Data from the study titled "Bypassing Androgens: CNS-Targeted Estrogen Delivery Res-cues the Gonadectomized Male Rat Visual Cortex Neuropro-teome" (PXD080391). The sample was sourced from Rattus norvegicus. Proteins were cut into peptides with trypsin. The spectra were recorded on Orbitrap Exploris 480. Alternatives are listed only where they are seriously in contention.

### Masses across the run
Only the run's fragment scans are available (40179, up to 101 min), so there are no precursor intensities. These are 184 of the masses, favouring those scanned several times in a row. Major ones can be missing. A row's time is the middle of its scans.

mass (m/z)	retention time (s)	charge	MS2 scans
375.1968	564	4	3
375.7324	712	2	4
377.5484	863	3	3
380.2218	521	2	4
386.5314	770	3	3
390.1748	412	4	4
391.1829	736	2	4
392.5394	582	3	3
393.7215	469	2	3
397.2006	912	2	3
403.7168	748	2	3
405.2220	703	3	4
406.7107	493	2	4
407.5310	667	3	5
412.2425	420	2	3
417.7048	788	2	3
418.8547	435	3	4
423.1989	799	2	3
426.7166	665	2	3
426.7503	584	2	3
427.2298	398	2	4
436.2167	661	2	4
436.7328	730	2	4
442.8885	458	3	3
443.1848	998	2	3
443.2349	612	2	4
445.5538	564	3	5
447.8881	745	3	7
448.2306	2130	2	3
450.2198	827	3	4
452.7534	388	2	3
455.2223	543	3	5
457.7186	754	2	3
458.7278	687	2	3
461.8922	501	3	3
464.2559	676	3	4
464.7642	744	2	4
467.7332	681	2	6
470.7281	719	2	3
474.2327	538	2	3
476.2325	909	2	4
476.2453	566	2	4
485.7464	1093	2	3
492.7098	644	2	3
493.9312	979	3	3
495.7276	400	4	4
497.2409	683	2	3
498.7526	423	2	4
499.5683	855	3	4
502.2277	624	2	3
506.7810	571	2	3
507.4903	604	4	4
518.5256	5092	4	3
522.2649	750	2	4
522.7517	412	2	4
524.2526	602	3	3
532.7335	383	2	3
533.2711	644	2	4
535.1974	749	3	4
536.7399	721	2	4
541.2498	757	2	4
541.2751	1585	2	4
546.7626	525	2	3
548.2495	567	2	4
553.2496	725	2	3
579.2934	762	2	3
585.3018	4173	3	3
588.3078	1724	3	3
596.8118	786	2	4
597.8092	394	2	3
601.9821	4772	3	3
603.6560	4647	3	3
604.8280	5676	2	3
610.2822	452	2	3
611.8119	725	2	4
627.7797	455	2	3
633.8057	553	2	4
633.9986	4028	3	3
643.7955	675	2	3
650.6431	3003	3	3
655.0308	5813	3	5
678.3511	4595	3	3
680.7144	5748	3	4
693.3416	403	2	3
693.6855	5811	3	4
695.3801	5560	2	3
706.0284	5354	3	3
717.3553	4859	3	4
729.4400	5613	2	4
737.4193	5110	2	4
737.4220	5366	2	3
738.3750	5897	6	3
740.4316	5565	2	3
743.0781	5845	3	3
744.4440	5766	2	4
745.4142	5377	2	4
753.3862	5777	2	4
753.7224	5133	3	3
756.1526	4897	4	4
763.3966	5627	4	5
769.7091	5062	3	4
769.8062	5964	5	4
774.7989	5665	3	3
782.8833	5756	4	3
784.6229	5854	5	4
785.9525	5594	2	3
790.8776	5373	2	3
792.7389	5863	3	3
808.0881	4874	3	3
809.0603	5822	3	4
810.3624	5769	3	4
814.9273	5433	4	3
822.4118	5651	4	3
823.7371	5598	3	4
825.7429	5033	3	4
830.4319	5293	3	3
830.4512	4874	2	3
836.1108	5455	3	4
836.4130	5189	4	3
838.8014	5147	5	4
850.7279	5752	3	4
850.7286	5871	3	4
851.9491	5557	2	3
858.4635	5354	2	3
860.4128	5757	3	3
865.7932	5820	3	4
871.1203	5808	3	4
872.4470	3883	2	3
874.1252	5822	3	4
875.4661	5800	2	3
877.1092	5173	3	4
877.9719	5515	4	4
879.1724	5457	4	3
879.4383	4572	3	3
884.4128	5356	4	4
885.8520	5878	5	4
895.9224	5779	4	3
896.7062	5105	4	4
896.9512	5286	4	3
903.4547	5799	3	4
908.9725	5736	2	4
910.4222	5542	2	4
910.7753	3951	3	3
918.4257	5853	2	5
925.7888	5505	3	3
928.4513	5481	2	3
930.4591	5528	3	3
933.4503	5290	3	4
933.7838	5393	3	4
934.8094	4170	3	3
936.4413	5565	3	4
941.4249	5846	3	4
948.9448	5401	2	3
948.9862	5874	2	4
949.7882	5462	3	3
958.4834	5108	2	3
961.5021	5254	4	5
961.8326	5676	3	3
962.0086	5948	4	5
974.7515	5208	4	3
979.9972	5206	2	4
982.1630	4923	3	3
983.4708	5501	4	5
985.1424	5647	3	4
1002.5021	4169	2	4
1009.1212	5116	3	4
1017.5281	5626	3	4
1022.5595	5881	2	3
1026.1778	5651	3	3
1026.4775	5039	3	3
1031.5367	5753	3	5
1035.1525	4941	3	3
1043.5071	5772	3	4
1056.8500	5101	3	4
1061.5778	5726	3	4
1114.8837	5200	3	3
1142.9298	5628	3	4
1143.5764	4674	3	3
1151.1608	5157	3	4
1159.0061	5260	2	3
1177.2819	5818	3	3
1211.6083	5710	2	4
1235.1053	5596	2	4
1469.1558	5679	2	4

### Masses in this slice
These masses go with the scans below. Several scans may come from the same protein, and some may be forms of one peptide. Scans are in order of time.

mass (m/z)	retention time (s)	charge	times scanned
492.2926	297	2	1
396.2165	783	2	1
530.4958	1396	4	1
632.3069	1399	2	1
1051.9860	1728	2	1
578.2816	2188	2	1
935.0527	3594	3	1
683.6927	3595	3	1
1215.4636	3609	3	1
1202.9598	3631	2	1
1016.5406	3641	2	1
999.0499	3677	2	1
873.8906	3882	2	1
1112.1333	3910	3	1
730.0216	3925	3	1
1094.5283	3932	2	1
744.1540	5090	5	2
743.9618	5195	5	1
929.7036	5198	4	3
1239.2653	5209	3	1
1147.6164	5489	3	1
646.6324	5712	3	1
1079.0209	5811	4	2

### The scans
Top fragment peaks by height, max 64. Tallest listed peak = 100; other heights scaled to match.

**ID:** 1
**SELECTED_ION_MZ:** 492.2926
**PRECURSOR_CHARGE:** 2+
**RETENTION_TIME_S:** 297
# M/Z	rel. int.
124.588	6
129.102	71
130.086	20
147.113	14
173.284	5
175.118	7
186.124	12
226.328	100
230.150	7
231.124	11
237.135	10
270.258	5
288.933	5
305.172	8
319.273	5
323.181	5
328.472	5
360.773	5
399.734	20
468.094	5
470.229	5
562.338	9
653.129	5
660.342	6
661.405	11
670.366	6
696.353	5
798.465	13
Peptide matches: {"GKHVWTKK": "secure, 98%"}
From: Cysteine and histidine-rich domain-containing protein 1 (Chordc1, D4A4T9)
Marked peaks:
* 129.102 = y_1-H2O
* 130.086 = y_1-NH3
* 147.113 = y_1
* 186.124 = b_2
* 305.172 = b_3-H2O
* 323.181 = b_3
* 399.734 = y_6²⁺
* 562.338 = y_4
* 661.405 = y_5
* 798.465 = y_6

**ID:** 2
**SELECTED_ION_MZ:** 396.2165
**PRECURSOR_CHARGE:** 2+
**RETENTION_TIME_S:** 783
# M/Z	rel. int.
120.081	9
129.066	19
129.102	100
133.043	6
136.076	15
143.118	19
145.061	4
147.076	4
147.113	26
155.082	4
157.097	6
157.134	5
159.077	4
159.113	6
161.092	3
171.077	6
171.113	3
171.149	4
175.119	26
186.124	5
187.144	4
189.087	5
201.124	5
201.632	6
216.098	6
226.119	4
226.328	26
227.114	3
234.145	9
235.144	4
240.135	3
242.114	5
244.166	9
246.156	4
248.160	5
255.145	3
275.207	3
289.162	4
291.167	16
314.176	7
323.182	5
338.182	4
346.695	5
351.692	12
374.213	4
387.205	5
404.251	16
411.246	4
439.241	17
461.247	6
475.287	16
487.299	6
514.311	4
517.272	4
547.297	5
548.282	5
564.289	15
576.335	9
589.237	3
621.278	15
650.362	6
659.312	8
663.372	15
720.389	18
Peptide matches: {"AGSTALGSK": "secure, 99%"}
From: Microtubule-associated protein 1A (Map1a, P34926)
Marked peaks:
* 129.066 = b_2
* 129.102 = y_1-H2O
* 147.113 = y_1
* 216.098 = b_3
* 234.145 = y_2
* 291.167 = y_3
* 323.182 = y_7-H2O²⁺
* 351.692 = y_8-H2O²⁺
* 404.251 = y_4
* 475.287 = y_5
* 576.335 = y_6
* 663.372 = y_7
* 720.389 = y_8

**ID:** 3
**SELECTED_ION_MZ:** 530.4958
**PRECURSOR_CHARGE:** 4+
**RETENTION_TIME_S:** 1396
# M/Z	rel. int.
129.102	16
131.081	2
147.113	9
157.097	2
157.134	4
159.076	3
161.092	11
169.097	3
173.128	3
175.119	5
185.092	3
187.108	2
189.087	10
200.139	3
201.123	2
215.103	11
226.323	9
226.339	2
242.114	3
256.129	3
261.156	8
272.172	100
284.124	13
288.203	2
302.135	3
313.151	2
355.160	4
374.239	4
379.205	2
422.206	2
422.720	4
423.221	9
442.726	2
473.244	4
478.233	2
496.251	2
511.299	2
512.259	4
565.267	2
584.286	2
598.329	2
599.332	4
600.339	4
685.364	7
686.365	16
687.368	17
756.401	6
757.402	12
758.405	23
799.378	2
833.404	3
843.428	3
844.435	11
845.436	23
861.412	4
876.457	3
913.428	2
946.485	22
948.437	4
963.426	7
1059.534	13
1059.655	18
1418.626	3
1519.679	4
Peptide matches: {"STPSQVTSAEEKDGHSPM(+15.99)SK": "probable, 90%"}
From: Microtubule-associated protein 1A (Map1a, P34926)
Marked peaks:
* 129.102 = y_1-H2O
* 147.113 = y_1
* 161.092 = a_2
* 189.087 = b_2
* 355.160 = b_4-H2O
* 478.233 = y_4
* 565.267 = y_5
* 1418.626 = y_13
* 1519.679 = y_14

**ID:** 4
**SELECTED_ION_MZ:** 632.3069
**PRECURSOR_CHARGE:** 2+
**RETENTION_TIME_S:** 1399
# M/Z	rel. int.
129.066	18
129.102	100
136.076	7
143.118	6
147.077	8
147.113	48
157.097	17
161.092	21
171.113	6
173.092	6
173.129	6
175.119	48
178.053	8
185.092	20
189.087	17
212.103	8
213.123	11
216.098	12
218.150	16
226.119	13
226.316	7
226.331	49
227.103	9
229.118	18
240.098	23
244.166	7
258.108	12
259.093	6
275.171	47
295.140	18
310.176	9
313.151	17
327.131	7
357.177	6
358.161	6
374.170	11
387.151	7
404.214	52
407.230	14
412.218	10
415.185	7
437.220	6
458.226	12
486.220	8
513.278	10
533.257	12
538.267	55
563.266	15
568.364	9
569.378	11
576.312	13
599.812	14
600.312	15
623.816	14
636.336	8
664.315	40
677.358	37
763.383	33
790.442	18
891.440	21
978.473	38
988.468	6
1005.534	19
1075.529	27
Compared with scan 3, the neutral mass is about 855.35 Da lighter. Shared peaks include scan 3's b_2 and y_1. Moved by the same mass: scan 3's y_13 to 563.266 (y_5 here), y_14 to 664.315 (y_6 here).
Peptide matches: {"STPSQVTSAEEK": "secure, 99%"}
From: Microtubule-associated protein 1A (Map1a, P34926)
Marked peaks:
* 129.102 = y_1-H2O
* 147.113 = y_1
* 161.092 = a_2
* 189.087 = b_2
* 295.140 = PSQ-H2O internal
* 313.151 = PSQ internal
* 412.218 = PSQV internal
* 437.220 = y_8-H2O²⁺
* 458.226 = y_4-H2O
* 538.267 = y_10²⁺
* 563.266 = y_5
* 664.315 = y_6
* 763.383 = y_7
* 891.440 = y_8
* 978.473 = y_9
* 1075.529 = y_10

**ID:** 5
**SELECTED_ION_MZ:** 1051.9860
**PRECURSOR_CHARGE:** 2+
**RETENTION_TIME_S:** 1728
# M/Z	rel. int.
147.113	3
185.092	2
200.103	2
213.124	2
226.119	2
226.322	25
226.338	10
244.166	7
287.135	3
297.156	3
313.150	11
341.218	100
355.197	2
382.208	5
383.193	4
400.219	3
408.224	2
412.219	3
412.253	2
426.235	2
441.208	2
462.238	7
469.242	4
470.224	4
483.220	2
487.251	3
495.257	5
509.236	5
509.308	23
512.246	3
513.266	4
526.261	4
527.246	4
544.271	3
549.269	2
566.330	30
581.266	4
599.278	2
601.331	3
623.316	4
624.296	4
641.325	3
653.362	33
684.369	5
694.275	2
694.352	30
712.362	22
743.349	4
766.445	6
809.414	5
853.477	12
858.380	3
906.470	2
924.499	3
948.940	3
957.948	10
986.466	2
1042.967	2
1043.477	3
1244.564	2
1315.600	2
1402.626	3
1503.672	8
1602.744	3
Against scan 3, the neutral mass is about 16.00 Da lighter. Recurring here: that scan's y_1. Moved by the same mass: scan 3's y_4 to 462.238, y_5 to 549.269, y_13 to 1402.626, y_14 to 1503.672.
Peptide matches: {"STPSQVTSAEEKDGHSPMSK": "probable, 90%"}
From: Microtubule-associated protein 1A (Map1a, P34926)
Marked peaks:
* 147.113 = y_1
* 462.238 = y_4
* 483.220 = b_5-H2O
* 549.269 = y_5
* 743.349 = y_7
* 858.380 = y_8
* 948.940 = y_18-H2O²⁺
* 957.948 = y_18²⁺
* 986.466 = y_9
* 1043.477 = prec-NH3²⁺
* 1244.564 = y_11
* 1315.600 = y_12
* 1402.626 = y_13
* 1503.672 = y_14
* 1602.744 = y_15

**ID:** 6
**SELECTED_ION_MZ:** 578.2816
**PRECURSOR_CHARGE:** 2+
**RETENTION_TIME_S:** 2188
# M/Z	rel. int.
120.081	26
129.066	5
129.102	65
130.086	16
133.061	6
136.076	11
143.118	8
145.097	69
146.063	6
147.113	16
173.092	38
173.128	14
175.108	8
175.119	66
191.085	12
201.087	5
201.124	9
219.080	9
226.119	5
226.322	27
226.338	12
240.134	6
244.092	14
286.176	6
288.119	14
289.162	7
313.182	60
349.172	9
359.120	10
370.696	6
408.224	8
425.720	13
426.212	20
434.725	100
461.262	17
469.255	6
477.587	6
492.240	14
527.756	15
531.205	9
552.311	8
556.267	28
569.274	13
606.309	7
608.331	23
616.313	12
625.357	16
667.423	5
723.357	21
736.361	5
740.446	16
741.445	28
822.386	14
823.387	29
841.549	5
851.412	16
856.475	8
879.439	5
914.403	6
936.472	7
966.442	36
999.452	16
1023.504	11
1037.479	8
Peptide matches: {"TADQDFFRR": "secure, 99%"}
From: Microtubule-associated protein 1A (Map1a, P34926)
Marked peaks:
* 120.081 = immonium F
* 145.097 = a_2
* 173.092 = b_2
* 175.119 = y_1
* 244.092 = DQ internal
* 288.119 = b_3
* 313.182 = y_4²⁺
* 359.120 = DQD internal
* 370.696 = y_5²⁺
* 425.720 = y_6-H2O²⁺
* 426.212 = y_6-NH3²⁺
* 434.725 = y_6²⁺
* 461.262 = y_3-NH3
* 492.240 = y_7²⁺
* 527.756 = y_8²⁺
* 531.205 = b_5
* 569.274 = prec-H2O²⁺
* 608.331 = y_4-NH3
* 625.357 = y_4
* 723.357 = y_5-NH3
* 851.412 = y_6-NH3
* 966.442 = y_7-NH3
* 1037.479 = y_8-NH3

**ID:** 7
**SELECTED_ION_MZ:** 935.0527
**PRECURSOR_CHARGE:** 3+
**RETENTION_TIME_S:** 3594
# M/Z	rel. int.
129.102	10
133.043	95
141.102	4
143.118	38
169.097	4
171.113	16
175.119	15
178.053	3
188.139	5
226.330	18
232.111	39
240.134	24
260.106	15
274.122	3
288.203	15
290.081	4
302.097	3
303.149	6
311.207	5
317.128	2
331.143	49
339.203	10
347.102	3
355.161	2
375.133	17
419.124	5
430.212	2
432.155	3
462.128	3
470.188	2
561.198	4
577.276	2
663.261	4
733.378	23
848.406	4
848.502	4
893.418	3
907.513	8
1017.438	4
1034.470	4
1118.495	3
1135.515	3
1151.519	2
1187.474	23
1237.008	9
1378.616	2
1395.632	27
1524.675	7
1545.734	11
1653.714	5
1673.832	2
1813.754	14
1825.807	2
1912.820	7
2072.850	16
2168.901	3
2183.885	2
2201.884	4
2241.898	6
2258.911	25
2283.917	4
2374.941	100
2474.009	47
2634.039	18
Peptide matches: {"GLC(+57.02)VDGEC(+57.02)VC(+57.02)EEPYTGEDC(+57.02)RELR": "secure, 98%"}
From: Tenascin-R (Tnr, Q05546)
Marked peaks:
* 133.043 = immonium C(cam)
* 143.118 = a_2
* 171.113 = b_2
* 175.119 = y_1
* 288.203 = y_2
* 302.097 = DGE internal
* 303.149 = a_3
* 331.143 = b_3
* 347.102 = GEC(+57.02) internal
* 375.133 = C(+57.02)VD internal
* 419.124 = C(+57.02)EE internal
* 430.212 = b_4
* 432.155 = C(+57.02)VDG internal
* 462.128 = DGEC(+57.02) internal
* 663.261 = PYTGED internal
* 733.378 = y_5
* 848.406 = y_6
* 1017.438 = y_8-NH3
* 1034.470 = y_8
* 1118.495 = y_9-NH3
* 1135.515 = y_9
* 1187.474 = y_19²⁺
* 1237.008 = y_20²⁺
* 1378.616 = y_11-NH3
* 1395.632 = y_11
* 1524.675 = y_12
* 1653.714 = y_13
* 1813.754 = y_14
* 1912.820 = y_15
* 2072.850 = y_16
* 2183.885 = y_17-H2O
* 2201.884 = y_17
* 2241.898 = y_18-NH3
* 2258.911 = y_18

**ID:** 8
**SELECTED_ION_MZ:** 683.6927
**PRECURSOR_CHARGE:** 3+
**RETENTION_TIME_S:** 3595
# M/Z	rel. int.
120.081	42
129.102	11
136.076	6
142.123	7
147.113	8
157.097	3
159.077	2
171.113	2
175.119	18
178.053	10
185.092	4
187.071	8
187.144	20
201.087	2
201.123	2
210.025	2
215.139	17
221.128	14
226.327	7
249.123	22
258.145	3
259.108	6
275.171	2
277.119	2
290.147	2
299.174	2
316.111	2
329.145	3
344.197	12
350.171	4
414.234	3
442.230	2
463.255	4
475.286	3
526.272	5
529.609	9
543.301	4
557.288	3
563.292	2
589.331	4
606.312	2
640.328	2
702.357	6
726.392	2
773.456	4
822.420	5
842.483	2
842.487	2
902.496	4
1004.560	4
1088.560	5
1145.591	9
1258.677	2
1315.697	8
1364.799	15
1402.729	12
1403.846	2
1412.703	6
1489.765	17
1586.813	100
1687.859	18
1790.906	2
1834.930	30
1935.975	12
Peptide matches: {"ITFTPSSGISSEVTVPRDR": "secure, 99%"}
From: Tenascin-R (Tnr, Q05546)
Marked peaks:
* 120.081 = immonium F
* 157.097 = PS-CO internal
* 171.113 = GI internal
* 175.119 = y_1
* 185.092 = PS internal
* 187.144 = a_2
* 201.123 = IS internal
* 215.139 = b_2
* 221.128 = TF-CO internal
* 249.123 = TF internal
* 258.145 = SGI internal
* 290.147 = y_2
* 329.145 = PSSG internal
* 344.197 = b_3-H2O
* 350.171 = TFT internal
* 442.230 = PSSGI internal
* 463.255 = b_4
* 526.272 = y_4-NH3
* 543.301 = y_4
* 563.292 = y_16³⁺
* 726.392 = y_6-NH3
* 842.483 = y_7
* 1145.591 = y_10
* 1258.677 = y_11
* 1315.697 = y_12
* 1402.729 = y_13
* 1489.765 = y_14
* 1586.813 = y_15
* 1687.859 = y_16
* 1834.930 = y_17
* 1935.975 = y_18
Probably co-isolated: EFGEEALNSLQK (2+, m/z 682.84): y_1 147.113, y_2 275.171, b_2 277.119, y_4 475.286, y_5 589.331, y_7 773.456, y_8 902.496, y_10 1088.560

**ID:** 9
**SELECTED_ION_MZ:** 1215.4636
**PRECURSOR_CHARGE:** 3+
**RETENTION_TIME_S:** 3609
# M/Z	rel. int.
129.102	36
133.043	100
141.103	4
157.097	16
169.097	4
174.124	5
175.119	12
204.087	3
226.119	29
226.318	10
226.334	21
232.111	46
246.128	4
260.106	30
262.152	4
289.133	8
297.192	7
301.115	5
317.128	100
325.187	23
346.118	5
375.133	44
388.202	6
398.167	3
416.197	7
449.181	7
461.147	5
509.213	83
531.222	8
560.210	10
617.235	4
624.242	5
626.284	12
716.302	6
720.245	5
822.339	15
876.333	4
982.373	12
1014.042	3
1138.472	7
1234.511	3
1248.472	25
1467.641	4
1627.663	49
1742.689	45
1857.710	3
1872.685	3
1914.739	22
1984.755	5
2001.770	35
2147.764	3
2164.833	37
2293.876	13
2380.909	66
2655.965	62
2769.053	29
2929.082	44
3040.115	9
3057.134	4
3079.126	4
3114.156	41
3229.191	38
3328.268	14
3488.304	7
Peptide matches: {"GVC(+57.02)VDGQC(+57.02)IC(+57.02)DSEYSGDDC(+57.02)SELRC(+57.02)PTDC(+57.02)SSR": "secure, 99%"}
From: Tenascin-R (Tnr, Q05546)
Marked peaks:
* 129.102 = a_2
* 133.043 = immonium C(cam)
* 157.097 = b_2
* 175.119 = y_1
* 232.111 = VC(+57.02)-CO internal
* 260.106 = VC(+57.02) internal
* 262.152 = y_2
* 289.133 = a_3
* 301.115 = DGQ internal
* 317.128 = b_3
* 346.118 = GQC(+57.02) internal
* 375.133 = C(+57.02)VD internal
* 388.202 = a_4
* 416.197 = b_4
* 461.147 = DGQC(+57.02) internal
* 509.213 = y_4
* 531.222 = b_5
* 624.242 = y_5
* 626.284 = y_10²⁺
* 716.302 = b_7
* 822.339 = y_7
* 876.333 = b_8
* 982.373 = y_8
* 1138.472 = y_9
* 1248.472 = y_21²⁺
* 1467.641 = y_12
* 1627.663 = y_13
* 1742.689 = y_14
* 1857.710 = y_15
* 1914.739 = y_16
* 1984.755 = y_17-NH3
* 2001.770 = y_17
* 2164.833 = y_18
* 2293.876 = y_19
* 2380.909 = y_20
* 2655.965 = y_22
* 2769.053 = y_23
* 2929.082 = y_24
* 3040.115 = y_25-NH3
* 3057.134 = y_25
* 3114.156 = y_26
* 3229.191 = y_27
* 3328.268 = y_28
* 3488.304 = y_29

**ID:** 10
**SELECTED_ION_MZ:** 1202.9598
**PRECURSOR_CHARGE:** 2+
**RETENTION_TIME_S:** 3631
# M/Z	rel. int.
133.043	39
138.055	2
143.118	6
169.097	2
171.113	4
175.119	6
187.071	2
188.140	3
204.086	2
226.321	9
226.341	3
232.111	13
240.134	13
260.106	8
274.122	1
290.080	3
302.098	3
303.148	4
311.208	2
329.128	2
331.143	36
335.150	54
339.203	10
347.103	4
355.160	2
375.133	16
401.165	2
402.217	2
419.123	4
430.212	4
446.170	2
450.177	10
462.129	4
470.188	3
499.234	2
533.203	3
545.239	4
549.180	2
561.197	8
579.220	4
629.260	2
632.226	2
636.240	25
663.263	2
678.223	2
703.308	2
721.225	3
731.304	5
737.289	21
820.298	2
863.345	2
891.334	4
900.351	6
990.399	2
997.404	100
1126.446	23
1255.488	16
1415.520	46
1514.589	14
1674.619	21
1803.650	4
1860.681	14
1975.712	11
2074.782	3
Compared with scan 7, the neutral mass is about 398.23 Da lighter. Shared peaks include scan 7's b_2, b_3, b_4 and y_1. Shifted by that mass: scan 7's y_5 to 335.150 (y_2 here), y_6 to 450.177 (y_3 here), y_8 to 636.240 (y_5 here), y_9 to 737.289 (y_6 here), y_11 to 997.404 (y_8 here).
Peptide matches: {"GLC(+57.02)VDGEC(+57.02)VC(+57.02)EEPYTGEDC(+57.02)R": "secure, 99%"}
From: Tenascin-R (Tnr, Q05546)
Marked peaks:
* 133.043 = immonium C(cam)
* 143.118 = a_2
* 171.113 = b_2
* 175.119 = y_1
* 187.071 = GE internal
* 232.111 = C(+57.02)V-CO internal
* 260.106 = C(+57.02)V internal
* 274.122 = LC(+57.02) internal
* 290.080 = EC(+57.02) internal
* 302.098 = DGE internal
* 303.148 = a_3
* 331.143 = b_3
* 335.150 = y_2
* 347.103 = GEC(+57.02) internal
* 375.133 = C(+57.02)VD internal
* 401.165 = VDGE internal
* 402.217 = a_4
* 419.123 = C(+57.02)EE internal
* 430.212 = b_4
* 446.170 = GEC(+57.02)V internal
* 450.177 = y_3
* 462.129 = DGEC(+57.02) internal
* 545.239 = b_5
* 549.180 = EC(+57.02)VC(+57.02) internal
* 579.220 = y_4
* 636.240 = y_5
* 663.263 = PYTGED internal
* 703.308 = a_7
* 731.304 = b_7
* 737.289 = y_6
* 863.345 = a_8
* 891.334 = b_8
* 900.351 = y_7
* 990.399 = b_9
* 997.404 = y_8
* 1126.446 = y_9
* 1255.488 = y_10
* 1415.520 = y_11
* 1514.589 = y_12
* 1674.619 = y_13
* 1803.650 = y_14
* 1860.681 = y_15
* 1975.712 = y_16
* 2074.782 = y_17

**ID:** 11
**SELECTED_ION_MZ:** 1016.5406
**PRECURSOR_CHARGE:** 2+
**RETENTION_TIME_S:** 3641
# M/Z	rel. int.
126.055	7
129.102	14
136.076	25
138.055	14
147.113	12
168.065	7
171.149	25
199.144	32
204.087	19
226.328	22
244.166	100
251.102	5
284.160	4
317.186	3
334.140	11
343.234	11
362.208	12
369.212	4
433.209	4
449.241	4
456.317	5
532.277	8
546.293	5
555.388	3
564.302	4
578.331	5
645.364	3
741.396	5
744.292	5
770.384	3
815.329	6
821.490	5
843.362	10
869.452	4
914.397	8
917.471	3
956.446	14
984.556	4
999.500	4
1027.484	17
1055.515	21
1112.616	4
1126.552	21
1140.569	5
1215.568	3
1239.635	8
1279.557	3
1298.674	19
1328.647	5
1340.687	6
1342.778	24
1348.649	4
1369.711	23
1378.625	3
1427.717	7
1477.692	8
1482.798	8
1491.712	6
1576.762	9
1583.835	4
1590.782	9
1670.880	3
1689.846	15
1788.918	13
Peptide matches: {"VVYSTLAGEQYHEVLVPK": "secure, 99%"}
From: Tenascin-R (Tnr, Q05546)
Marked peaks:
* 129.102 = y_1-H2O
* 136.076 = immonium Y
* 147.113 = y_1
* 171.149 = a_2
* 199.144 = b_2
* 244.166 = y_2
* 251.102 = YS internal
* 343.234 = y_3
* 362.208 = b_3
* 449.241 = b_4
* 456.317 = y_4
* 532.277 = b_5-H2O
* 555.388 = y_5
* 645.364 = b_6-H2O
* 821.490 = y_7
* 917.471 = y_16²⁺
* 984.556 = y_8
* 1112.616 = y_9
* 1298.674 = y_11
* 1348.649 = b_12
* 1369.711 = y_12
* 1477.692 = b_13
* 1482.798 = y_13
* 1576.762 = b_14
* 1583.835 = y_14
* 1670.880 = y_15
* 1689.846 = b_15
* 1788.918 = b_16

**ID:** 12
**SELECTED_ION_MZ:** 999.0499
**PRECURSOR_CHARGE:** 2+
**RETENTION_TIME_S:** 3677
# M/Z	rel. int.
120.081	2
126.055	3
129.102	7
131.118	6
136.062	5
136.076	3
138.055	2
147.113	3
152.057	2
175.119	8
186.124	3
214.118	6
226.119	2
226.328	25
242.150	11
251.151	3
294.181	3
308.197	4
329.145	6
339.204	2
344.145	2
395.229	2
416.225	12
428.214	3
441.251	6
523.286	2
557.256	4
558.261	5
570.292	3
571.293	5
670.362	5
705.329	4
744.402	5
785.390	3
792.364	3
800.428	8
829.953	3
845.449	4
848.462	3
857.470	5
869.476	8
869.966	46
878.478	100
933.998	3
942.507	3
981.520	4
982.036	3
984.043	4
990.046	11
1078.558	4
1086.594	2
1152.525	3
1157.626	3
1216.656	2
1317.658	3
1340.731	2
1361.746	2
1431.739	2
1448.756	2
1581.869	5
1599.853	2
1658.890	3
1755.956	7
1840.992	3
Peptide matches: {"LQPPLSQYSVQALRPGSR": "probable, 90%"}
From: Tenascin-R (Tnr, Q05546)
Marked peaks:
* 136.076 = immonium Y
* 175.119 = y_1
* 226.119 = QP internal
* 242.150 = b_2
* 308.197 = PPL internal
* 339.204 = b_3
* 395.229 = PPLS internal
* 416.225 = y_4
* 523.286 = PPLSQ internal
* 829.953 = y_15²⁺
* 869.476 = y_16-H2O²⁺
* 869.966 = y_16-NH3²⁺
* 878.478 = y_16²⁺
* 933.998 = y_17-NH3²⁺
* 942.507 = y_17²⁺
* 990.046 = prec-H2O²⁺
* 1216.656 = y_11-NH3
* 1431.739 = y_13-NH3
* 1448.756 = y_13
* 1581.869 = b_14
* 1658.890 = y_15
* 1755.956 = y_16

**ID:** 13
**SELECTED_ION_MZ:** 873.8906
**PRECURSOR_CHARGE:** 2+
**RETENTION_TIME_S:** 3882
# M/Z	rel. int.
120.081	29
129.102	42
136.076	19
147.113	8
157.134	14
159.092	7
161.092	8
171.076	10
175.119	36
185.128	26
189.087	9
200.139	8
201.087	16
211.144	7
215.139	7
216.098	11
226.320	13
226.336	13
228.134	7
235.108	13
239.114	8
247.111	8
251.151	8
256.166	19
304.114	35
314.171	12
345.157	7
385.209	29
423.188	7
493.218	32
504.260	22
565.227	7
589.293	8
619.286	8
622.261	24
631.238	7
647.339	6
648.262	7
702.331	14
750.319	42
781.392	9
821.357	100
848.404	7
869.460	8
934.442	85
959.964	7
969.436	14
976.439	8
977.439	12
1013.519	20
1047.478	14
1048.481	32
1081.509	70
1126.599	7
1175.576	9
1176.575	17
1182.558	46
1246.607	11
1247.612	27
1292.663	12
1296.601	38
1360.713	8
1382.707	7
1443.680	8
Peptide matches: {"TSDFNTFLAQEGC(+57.02)TR": "secure, 99%"}
From: Cysteine and histidine-rich domain-containing protein 1 (Chordc1, D4A4T9)
Marked peaks:
* 120.081 = immonium F
* 157.134 = LA-CO internal
* 161.092 = a_2
* 171.076 = b_2-H2O
* 175.119 = y_1
* 185.128 = LA internal
* 189.087 = b_2
* 216.098 = NT internal
* 304.114 = b_3
* 493.218 = y_4
* 565.227 = b_5
* 622.261 = y_5
* 648.262 = b_6-H2O
* 750.319 = y_6
* 821.357 = y_7
* 934.442 = y_8
* 1081.509 = y_9
* 1182.558 = y_10
* 1296.601 = y_11
* 1443.680 = y_12

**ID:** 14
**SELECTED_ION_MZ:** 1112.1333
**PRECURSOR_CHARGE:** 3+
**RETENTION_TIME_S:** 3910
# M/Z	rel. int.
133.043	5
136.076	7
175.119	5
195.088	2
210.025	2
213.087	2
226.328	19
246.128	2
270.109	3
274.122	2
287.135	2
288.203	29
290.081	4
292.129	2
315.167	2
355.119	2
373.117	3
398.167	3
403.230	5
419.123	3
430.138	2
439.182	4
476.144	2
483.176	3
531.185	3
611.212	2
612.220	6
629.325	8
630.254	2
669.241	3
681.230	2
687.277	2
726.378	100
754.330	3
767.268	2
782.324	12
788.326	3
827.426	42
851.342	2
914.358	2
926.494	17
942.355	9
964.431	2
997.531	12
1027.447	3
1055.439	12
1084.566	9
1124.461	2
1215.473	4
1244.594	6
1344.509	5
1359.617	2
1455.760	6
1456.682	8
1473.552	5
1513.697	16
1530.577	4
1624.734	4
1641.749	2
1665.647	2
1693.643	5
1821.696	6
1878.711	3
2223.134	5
Peptide matches: {"GHC(+57.02)QEGLC(+57.02)IC(+57.02)EEGYQGPDC(+57.02)SAVTPPEDLR": "secure, 99%"}
From: Tenascin-R (Tnr, Q05546)
Marked peaks:
* 133.043 = immonium C(cam)
* 136.076 = immonium Y
* 175.119 = y_1
* 195.088 = b_2
* 213.087 = PD internal
* 246.128 = LC(+57.02)-CO internal
* 270.109 = GPD internal
* 274.122 = LC(+57.02) internal
* 288.203 = y_2
* 290.081 = C(+57.02)E internal
* 292.129 = YQ internal
* 315.167 = y_5²⁺
* 355.119 = b_3
* 373.117 = PDC(+57.02) internal
* 398.167 = QGPD internal
* 403.230 = y_3
* 419.123 = C(+57.02)EE internal
* 430.138 = GPDC(+57.02) internal
* 439.182 = PPED internal
* 476.144 = C(+57.02)EEG internal
* 483.176 = b_4
* 531.185 = PDC(+57.02)SA internal
* 612.220 = b_5
* 629.325 = y_5
* 630.254 = PDC(+57.02)SAV internal
* 669.241 = b_6
* 726.378 = y_6
* 754.330 = a_7
* 782.324 = b_7
* 827.426 = y_7
* 914.358 = a_8
* 926.494 = y_8
* 942.355 = b_8
* 997.531 = y_9
* 1027.447 = a_9
* 1055.439 = b_9
* 1084.566 = y_10
* 1215.473 = b_10
* 1244.594 = y_11
* 1344.509 = b_11
* 1359.617 = y_12
* 1456.682 = y_13
* 1473.552 = b_12
* 1513.697 = y_14
* 1530.577 = b_13
* 1624.734 = y_15-NH3
* 1641.749 = y_15
* 1665.647 = a_14
* 1693.643 = b_14
* 1821.696 = b_15
* 1878.711 = b_16

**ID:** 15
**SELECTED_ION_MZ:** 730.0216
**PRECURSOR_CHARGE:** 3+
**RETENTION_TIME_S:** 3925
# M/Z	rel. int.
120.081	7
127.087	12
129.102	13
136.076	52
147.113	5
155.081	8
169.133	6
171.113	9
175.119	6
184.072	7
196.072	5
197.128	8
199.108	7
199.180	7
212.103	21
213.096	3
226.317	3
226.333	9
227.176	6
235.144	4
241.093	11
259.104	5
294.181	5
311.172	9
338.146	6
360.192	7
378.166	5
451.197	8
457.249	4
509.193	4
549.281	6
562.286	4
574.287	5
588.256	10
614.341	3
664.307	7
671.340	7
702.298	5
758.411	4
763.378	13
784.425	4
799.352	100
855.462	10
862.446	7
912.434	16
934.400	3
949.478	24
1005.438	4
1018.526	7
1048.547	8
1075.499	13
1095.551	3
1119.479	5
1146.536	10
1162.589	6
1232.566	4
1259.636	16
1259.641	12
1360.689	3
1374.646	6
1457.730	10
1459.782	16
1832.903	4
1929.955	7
Peptide matches: {"GGSGPPVYVDLAYIPNHC(+57.02)SGK": "secure, 99%"}
From: Microtubule-associated protein 1A (Map1a, P34926)
Marked peaks:
* 127.087 = GP-CO internal
* 129.102 = y_1-H2O
* 136.076 = immonium Y
* 147.113 = y_1
* 155.081 = GP internal
* 169.133 = PV-CO internal
* 184.072 = b_3-H2O
* 197.128 = PV internal
* 212.103 = PN internal
* 241.093 = b_4-H2O
* 259.104 = b_4
* 294.181 = PPV internal
* 338.146 = b_5-H2O
* 360.192 = PVY internal
* 378.166 = YVD internal
* 451.197 = y_4
* 509.193 = PNHC(+57.02) internal
* 574.287 = PVYVD internal
* 588.256 = y_5
* 671.340 = PPVYVD internal
* 702.298 = y_6
* 799.352 = y_7
* 912.434 = y_8
* 1075.499 = y_9
* 1095.551 = b_12-H2O
* 1146.536 = y_10
* 1374.646 = y_12
* 1832.903 = y_16
* 1929.955 = y_17

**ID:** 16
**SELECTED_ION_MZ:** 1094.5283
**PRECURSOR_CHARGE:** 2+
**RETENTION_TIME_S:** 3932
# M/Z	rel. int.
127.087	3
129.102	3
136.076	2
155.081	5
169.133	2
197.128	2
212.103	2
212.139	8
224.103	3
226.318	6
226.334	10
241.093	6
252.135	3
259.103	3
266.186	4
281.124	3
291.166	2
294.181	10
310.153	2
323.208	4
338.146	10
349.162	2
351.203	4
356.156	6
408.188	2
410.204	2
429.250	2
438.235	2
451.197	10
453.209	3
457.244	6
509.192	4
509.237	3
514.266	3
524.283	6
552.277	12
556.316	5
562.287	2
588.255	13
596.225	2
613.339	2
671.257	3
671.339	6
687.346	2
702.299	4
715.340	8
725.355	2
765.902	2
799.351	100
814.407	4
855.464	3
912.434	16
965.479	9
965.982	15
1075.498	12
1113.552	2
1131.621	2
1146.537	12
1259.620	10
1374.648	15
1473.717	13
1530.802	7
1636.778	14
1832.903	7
Same neutral mass as scan 15, in a different charge state and at about the same time. Shared peaks include scan 15's y_5, y_6, y_7, y_8, y_9, y_10, y_12 and y_16.
Peptide matches: {"GGSGPPVYVDLAYIPNHC(+57.02)SGK": "secure, 99%"}
From: Microtubule-associated protein 1A (Map1a, P34926)
Marked peaks:
* 127.087 = GP-CO internal
* 129.102 = y_1-H2O
* 136.076 = immonium Y
* 155.081 = GP internal
* 169.133 = PV-CO internal
* 197.128 = PV internal
* 212.103 = PN internal
* 241.093 = b_4-H2O
* 252.135 = GPP internal
* 259.103 = b_4
* 291.166 = y_3
* 294.181 = PPV internal
* 338.146 = b_5-H2O
* 349.162 = PNH internal
* 351.203 = GPPV internal
* 356.156 = b_5
* 451.197 = y_4
* 453.209 = b_6
* 457.244 = PPVY internal
* 509.192 = PNHC(+57.02) internal
* 524.283 = a_7
* 552.277 = b_7
* 556.316 = PPVYV internal
* 588.255 = y_5
* 596.225 = PNHC(+57.02)S internal
* 671.339 = PPVYVD internal
* 687.346 = a_8
* 702.299 = y_6
* 715.340 = b_8
* 799.351 = y_7
* 814.407 = b_9
* 912.434 = y_8
* 965.479 = y_17²⁺
* 965.982 = y_17²⁺ iso1
* 1075.498 = y_9
* 1113.552 = b_12
* 1146.537 = y_10
* 1259.620 = y_11
* 1374.648 = y_12
* 1473.717 = y_13
* 1636.778 = y_14
* 1832.903 = y_16

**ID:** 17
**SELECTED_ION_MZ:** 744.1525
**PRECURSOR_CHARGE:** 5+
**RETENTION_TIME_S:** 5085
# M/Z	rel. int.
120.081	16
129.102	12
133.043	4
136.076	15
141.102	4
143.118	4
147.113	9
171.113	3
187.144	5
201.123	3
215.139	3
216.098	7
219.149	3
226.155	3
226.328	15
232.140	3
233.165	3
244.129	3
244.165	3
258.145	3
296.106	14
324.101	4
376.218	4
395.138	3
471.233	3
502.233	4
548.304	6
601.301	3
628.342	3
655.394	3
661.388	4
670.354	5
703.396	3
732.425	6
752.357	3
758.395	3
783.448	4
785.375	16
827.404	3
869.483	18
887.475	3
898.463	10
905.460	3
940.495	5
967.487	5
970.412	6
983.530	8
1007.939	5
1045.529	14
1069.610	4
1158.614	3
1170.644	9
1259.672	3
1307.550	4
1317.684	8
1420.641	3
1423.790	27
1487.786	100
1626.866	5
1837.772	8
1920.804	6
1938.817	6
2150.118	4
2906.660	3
Peptide matches: {"VFSHPQDC(+57.02)AQHLMNGDTLSGVYTIFLN(+0.98)GELSHK": "probable, 90%"}
From: Tenascin-R (Tnr, Q05546)
Marked peaks:
* 120.081 = immonium F
* 129.102 = y_1-H2O
* 133.043 = immonium C(cam)
* 136.076 = immonium Y
* 147.113 = y_1
* 219.149 = a_2
* 244.129 = SGV internal
* 258.145 = LSG internal
* 471.233 = b_4
* 670.354 = y_6
* 785.375 = y_7
* 898.463 = y_8
* 940.495 = y_17²⁺
* 1045.529 = y_9
* 1158.614 = y_10
* 1259.672 = y_11
* 1307.550 = b_11
* 1420.641 = b_12
* 1837.772 = b_16
* 1920.804 = b_17-H2O
* 1938.817 = b_17

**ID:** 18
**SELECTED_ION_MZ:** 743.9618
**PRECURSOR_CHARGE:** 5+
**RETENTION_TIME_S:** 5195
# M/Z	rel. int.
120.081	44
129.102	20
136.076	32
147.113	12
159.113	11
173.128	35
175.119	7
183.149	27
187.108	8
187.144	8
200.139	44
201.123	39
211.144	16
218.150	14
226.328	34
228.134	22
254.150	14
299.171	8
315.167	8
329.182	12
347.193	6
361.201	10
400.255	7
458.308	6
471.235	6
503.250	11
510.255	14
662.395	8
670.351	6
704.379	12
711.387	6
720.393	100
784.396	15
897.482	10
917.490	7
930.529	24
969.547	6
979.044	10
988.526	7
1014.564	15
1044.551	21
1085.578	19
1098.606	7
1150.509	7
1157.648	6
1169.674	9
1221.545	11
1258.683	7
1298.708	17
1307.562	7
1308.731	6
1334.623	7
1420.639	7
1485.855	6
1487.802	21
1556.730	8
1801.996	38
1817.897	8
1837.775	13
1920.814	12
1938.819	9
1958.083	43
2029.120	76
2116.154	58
Relative to scan 17, the neutral mass is about 0.95 Da lighter. Shared peaks include scan 17's b_4, b_11, b_12, b_16, b_17, y_1 and y_6. Moved by the same mass: that scan's y_10 to 1157.648.
Peptide matches: {"VFSHPQDC(+57.02)AQHLMNGDTLSGVYTIFLNGELSHK": "probable, 90%"}
From: Tenascin-R (Tnr, Q05546)
Marked peaks:
* 120.081 = immonium F
* 129.102 = y_1-H2O
* 136.076 = immonium Y
* 147.113 = y_1
* 471.235 = b_4
* 670.351 = y_6
* 784.396 = y_7
* 897.482 = y_8
* 1044.551 = y_9
* 1157.648 = y_10
* 1258.683 = y_11
* 1307.562 = b_11
* 1420.639 = b_12
* 1837.775 = b_16
* 1920.814 = b_17-H2O
* 1938.819 = b_17

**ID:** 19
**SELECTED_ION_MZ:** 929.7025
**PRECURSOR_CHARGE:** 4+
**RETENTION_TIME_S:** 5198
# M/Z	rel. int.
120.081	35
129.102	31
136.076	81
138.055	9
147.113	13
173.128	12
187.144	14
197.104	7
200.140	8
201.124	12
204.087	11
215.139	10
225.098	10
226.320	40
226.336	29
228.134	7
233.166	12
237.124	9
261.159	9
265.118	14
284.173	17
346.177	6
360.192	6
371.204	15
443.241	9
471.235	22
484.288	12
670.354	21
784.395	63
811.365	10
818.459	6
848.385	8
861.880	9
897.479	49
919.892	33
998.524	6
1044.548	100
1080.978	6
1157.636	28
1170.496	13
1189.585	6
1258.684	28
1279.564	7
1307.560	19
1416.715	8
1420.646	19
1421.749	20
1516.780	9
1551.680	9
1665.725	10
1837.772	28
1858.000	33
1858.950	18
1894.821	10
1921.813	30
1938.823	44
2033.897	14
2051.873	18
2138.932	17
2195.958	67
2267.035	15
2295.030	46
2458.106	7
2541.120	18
Same neutral mass as scan 18, at another charge and at about the same time. The peaks in common include scan 18's b_17, y_1, y_6, y_7, y_8, y_9, y_10 and y_11.
Peptide matches: {"VFSHPQDC(+57.02)AQHLMNGDTLSGVYTIFLNGELSHK": "probable, 90%"}
From: Tenascin-R (Tnr, Q05546)
Marked peaks:
* 120.081 = immonium F
* 129.102 = y_1-H2O
* 136.076 = immonium Y
* 147.113 = y_1
* 173.128 = LS-CO internal
* 187.144 = TL-CO internal
* 197.104 = SH-CO internal
* 200.140 = LN-CO internal
* 201.124 = LS internal
* 215.139 = TL internal
* 225.098 = SH internal
* 228.134 = LN internal
* 233.166 = IF-CO internal
* 237.124 = YT-CO internal
* 261.159 = IF internal
* 265.118 = YT internal
* 284.173 = y_2
* 371.204 = y_3
* 443.241 = a_4
* 471.235 = b_4
* 484.288 = y_4
* 670.354 = y_6
* 784.395 = y_7
* 811.365 = b_7
* 861.880 = b_15²⁺
* 897.479 = y_8
* 1044.548 = y_9
* 1157.636 = y_10
* 1170.496 = b_10
* 1258.684 = y_11
* 1279.564 = a_11
* 1307.560 = b_11
* 1420.646 = b_12
* 1421.749 = y_12
* 1551.680 = b_13
* 1665.725 = b_14
* 1837.772 = b_16
* 1921.813 = b_17-NH3
* 1938.823 = b_17
* 2033.897 = b_18-H2O
* 2138.932 = b_19
* 2195.958 = b_20
* 2267.035 = a_21
* 2295.030 = b_21
* 2458.106 = b_22
* 2541.120 = b_23-H2O

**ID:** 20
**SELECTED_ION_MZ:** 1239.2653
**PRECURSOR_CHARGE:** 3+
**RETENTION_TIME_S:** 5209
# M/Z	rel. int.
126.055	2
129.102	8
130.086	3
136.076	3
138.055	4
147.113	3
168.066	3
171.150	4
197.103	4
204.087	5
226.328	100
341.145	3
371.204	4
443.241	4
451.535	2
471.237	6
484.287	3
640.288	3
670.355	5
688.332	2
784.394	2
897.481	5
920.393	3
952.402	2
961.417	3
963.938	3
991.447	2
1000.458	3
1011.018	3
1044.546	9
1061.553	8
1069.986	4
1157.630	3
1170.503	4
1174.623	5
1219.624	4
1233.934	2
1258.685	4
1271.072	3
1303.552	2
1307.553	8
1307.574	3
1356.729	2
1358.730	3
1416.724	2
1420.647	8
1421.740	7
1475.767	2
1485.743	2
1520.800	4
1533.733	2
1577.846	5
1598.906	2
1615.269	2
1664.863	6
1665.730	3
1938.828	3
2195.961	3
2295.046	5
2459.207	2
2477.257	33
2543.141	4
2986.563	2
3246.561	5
The same neutral mass as scan 18, in a different charge state and at about the same time. Recurring here: that scan's b_17, y_1, y_6, y_7, y_8, y_9, y_10 and y_11.
Peptide matches: {"VFSHPQDC(+57.02)AQHLMNGDTLSGVYTIFLNGELSHK": "probable, 90%"}
From: Tenascin-R (Tnr, Q05546)
Marked peaks:
* 129.102 = y_1-H2O
* 130.086 = y_1-NH3
* 136.076 = immonium Y
* 147.113 = y_1
* 341.145 = PQD internal
* 371.204 = y_3
* 443.241 = a_4
* 471.237 = b_4
* 484.287 = y_4
* 670.355 = y_6
* 784.394 = y_7
* 897.481 = y_8
* 961.417 = b_17-NH3²⁺
* 1044.546 = y_9
* 1069.986 = b_19²⁺
* 1157.630 = y_10
* 1170.503 = b_10
* 1258.685 = y_11
* 1271.072 = b_23-H2O²⁺
* 1307.553 = b_11
* 1420.647 = b_12
* 1421.740 = y_12
* 1520.800 = y_13
* 1577.846 = y_14
* 1664.863 = y_15
* 1665.730 = b_14
* 1938.828 = b_17
* 2195.961 = b_20
* 2295.046 = b_21

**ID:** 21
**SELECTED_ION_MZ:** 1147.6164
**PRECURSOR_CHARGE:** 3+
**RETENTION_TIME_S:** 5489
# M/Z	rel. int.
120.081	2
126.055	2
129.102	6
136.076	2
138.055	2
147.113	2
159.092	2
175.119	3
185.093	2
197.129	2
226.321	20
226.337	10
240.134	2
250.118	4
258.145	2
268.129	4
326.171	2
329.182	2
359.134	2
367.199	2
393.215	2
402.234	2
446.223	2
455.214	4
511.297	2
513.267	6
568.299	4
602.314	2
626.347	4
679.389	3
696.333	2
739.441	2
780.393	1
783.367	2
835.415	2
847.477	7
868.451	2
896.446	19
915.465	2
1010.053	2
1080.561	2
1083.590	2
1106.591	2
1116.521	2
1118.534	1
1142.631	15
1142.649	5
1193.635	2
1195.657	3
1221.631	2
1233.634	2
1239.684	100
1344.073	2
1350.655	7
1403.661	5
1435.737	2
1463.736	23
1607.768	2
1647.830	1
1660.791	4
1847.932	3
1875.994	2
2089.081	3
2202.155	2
Peptide matches: {"HGLSSVDSLPLDELPSTVQLLPPPTPAPAPAPAR": "probable, 90%"}
From: Proline-rich transmembrane protein 3 (Prrt3, D3ZWQ0)
Marked peaks:
* 175.119 = y_1
* 185.093 = PS internal
* 240.134 = APA internal
* 258.145 = GLS internal
* 326.171 = PLD internal
* 329.182 = TVQ internal
* 367.199 = y_8-NH3²⁺
* 393.215 = PPPT internal
* 455.214 = PLDE internal
* 511.297 = y_5
* 513.267 = PSTVQ internal
* 568.299 = PLDEL internal
* 626.347 = PSTVQL internal
* 679.389 = y_7
* 696.333 = b_7
* 783.367 = b_8
* 847.477 = y_9
* 868.451 = a_9
* 896.446 = b_9
* 915.465 = b_18-H2O²⁺
* 1106.591 = b_11
* 1142.631 = y_12
* 1239.684 = y_13
* 1350.655 = b_13
* 1435.737 = a_14
* 1463.736 = b_14
* 1647.830 = b_16
* 1847.932 = b_18
* 2089.081 = b_20
* 2202.155 = b_21

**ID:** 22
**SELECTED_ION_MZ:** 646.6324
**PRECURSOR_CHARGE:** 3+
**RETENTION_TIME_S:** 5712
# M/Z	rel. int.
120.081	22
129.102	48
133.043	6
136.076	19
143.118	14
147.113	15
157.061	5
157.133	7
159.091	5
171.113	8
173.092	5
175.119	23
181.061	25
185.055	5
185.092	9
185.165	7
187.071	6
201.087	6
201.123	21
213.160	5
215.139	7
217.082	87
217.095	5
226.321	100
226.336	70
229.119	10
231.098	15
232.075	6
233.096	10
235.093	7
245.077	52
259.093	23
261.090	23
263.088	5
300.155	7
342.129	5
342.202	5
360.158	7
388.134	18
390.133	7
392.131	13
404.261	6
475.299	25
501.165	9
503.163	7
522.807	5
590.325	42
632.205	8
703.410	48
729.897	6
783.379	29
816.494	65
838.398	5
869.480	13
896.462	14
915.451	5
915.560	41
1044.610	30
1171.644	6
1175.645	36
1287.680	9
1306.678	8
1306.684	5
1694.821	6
Peptide matches: {"DEEEEMMEVLLDATKR": "secure, 99%"}
From: Tenascin-R (Tnr, Q05546)
Marked peaks:
* 173.092 = AT internal
* 175.119 = y_1
* 185.165 = VL-CO internal
* 187.071 = DA internal
* 201.123 = EV-CO internal
* 213.160 = VL internal
* 217.082 = a_2
* 229.119 = EV internal
* 231.098 = EE-CO internal
* 233.096 = EM-CO internal
* 235.093 = MM-CO internal
* 245.077 = b_2
* 259.093 = EE internal
* 261.090 = EM internal
* 263.088 = MM internal
* 300.155 = LDA internal
* 342.202 = EVL internal
* 360.158 = MEV internal
* 388.134 = EEE internal
* 390.133 = EEM internal
* 392.131 = EMM internal
* 404.261 = y_3
* 475.299 = y_4
* 503.163 = b_4
* 522.807 = y_9²⁺
* 590.325 = y_5
* 632.205 = b_5
* 703.410 = y_6
* 816.494 = y_7
* 838.398 = y_14-H2O²⁺
* 915.560 = y_8
* 1044.610 = y_9
* 1175.645 = y_10
* 1306.684 = y_11

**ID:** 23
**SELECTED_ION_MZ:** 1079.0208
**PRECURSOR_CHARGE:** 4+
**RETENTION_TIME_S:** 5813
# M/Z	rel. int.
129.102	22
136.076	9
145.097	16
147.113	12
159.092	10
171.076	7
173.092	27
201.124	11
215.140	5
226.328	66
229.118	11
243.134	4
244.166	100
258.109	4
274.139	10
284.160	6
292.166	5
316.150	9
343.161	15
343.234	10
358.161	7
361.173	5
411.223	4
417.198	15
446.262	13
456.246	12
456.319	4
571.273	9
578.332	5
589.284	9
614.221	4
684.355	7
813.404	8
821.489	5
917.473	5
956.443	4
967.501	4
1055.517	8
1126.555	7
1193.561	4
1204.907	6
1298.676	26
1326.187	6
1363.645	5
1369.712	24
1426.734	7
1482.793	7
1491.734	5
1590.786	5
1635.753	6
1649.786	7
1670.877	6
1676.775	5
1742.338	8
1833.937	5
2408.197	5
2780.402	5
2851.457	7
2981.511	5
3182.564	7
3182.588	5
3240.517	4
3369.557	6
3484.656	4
Relative to scan 11, this peptide measures about 2280.99 Da heavier. Recurring here: that scan's y_3, y_4, y_7, y_11, y_12, y_13, y_15 and y_16²⁺.
Peptide matches: {"TATSLDLEWDNSEAEAQEYKVVYSTLAGEQYHEVLVPK": "probable, 90%"}
From: Tenascin-R (Tnr, Q05546)
Marked peaks:
* 129.102 = y_1-H2O
* 136.076 = immonium Y
* 145.097 = a_2
* 147.113 = y_1
* 159.092 = immonium W
* 173.092 = b_2
* 201.124 = SL internal
* 215.140 = TL internal
* 229.118 = LD internal
* 243.134 = LE internal
* 244.166 = y_2
* 258.109 = QE internal
* 274.139 = b_3
* 292.166 = YK internal
* 316.150 = SLD internal
* 343.161 = b_4-H2O
* 343.234 = y_3
* 358.161 = DLE internal
* 361.173 = b_4
* 417.198 = TSLD internal
* 456.246 = b_5-H2O
* 456.319 = y_4
* 571.273 = b_6-H2O
* 589.284 = b_6
* 684.355 = b_7-H2O
* 813.404 = b_8-H2O
* 821.489 = y_7
* 917.473 = y_16²⁺
* 1298.676 = y_11
* 1326.187 = y_23²⁺
* 1369.712 = y_12
* 1482.793 = y_13
* 1670.877 = y_15
* 1833.937 = y_16
* 2780.402 = y_24
* 2851.457 = y_25

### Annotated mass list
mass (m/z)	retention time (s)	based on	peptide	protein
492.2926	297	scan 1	GKHVWTKK	Chordc1
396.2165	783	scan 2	AGSTALGSK	Map1a
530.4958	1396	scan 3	STPSQVTSAEEKDGHSPM(+15.99)SK	Map1a
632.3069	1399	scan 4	STPSQVTSAEEK	Map1a
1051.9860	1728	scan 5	STPSQVTSAEEKDGHSPMSK	Map1a
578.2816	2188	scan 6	TADQDFFRR	Map1a
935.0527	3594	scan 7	GLC(+57.02)VDGEC(+57.02)VC(+57.02)EEPYTGEDC(+57.02)RELR	Tnr
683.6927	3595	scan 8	ITFTPSSGISSEVTVPRDR	Tnr
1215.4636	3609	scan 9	GVC(+57.02)VDGQC(+57.02)IC(+57.02)DSEYSGDDC(+57.02)SELRC(+57.02)PTDC(+57.02)SSR	Tnr
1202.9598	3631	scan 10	GLC(+57.02)VDGEC(+57.02)VC(+57.02)EEPYTGEDC(+57.02)R	Tnr
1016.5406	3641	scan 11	VVYSTLAGEQYHEVLVPK	Tnr
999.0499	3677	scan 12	LQPPLSQYSVQALRPGSR	Tnr
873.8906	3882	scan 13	TSDFNTFLAQEGC(+57.02)TR	Chordc1
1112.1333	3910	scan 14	GHC(+57.02)QEGLC(+57.02)IC(+57.02)EEGYQGPDC(+57.02)SAVTPPEDLR	Tnr
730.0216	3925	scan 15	GGSGPPVYVDLAYIPNHC(+57.02)SGK	Map1a
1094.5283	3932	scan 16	GGSGPPVYVDLAYIPNHC(+57.02)SGK	Map1a
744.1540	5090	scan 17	VFSHPQDC(+57.02)AQHLMNGDTLSGVYTIFLN(+0.98)GELSHK	Tnr
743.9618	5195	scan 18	VFSHPQDC(+57.02)AQHLMNGDTLSGVYTIFLNGELSHK	Tnr
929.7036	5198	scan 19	VFSHPQDC(+57.02)AQHLMNGDTLSGVYTIFLNGELSHK	Tnr
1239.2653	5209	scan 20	VFSHPQDC(+57.02)AQHLMNGDTLSGVYTIFLNGELSHK	Tnr
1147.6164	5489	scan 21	HGLSSVDSLPLDELPSTVQLLPPPTPAPAPAPAR	Prrt3
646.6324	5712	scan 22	DEEEEMMEVLLDATKR	Tnr
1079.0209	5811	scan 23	TATSLDLEWDNSEAEAQEYKVVYSTLAGEQYHEVLVPK	Tnr

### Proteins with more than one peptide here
- Scans 1 and 13: 2 peptides of Cysteine and histidine-rich domain-containing protein 1 (Chordc1, D4A4T9). These scans cover residues 199-221 of its 331 residues.
- Scans 2, 3, 4, 5, 6, 15 and 16: 5 peptides of Microtubule-associated protein 1A (Map1a, P34926). These scans cover residues 2620-2639 and 2647-2685 of its 2774 residues.
- Scans 7, 8, 9, 10, 11, 12, 14, 17, 18, 19, 20, 22 and 23: 10 peptides of Tenascin-R (Tnr, Q05546). These scans cover residues 212-265, 305-333, 551-568, 605-642, 717-735, 811-826 and 1129-1161 of its 1356 residues.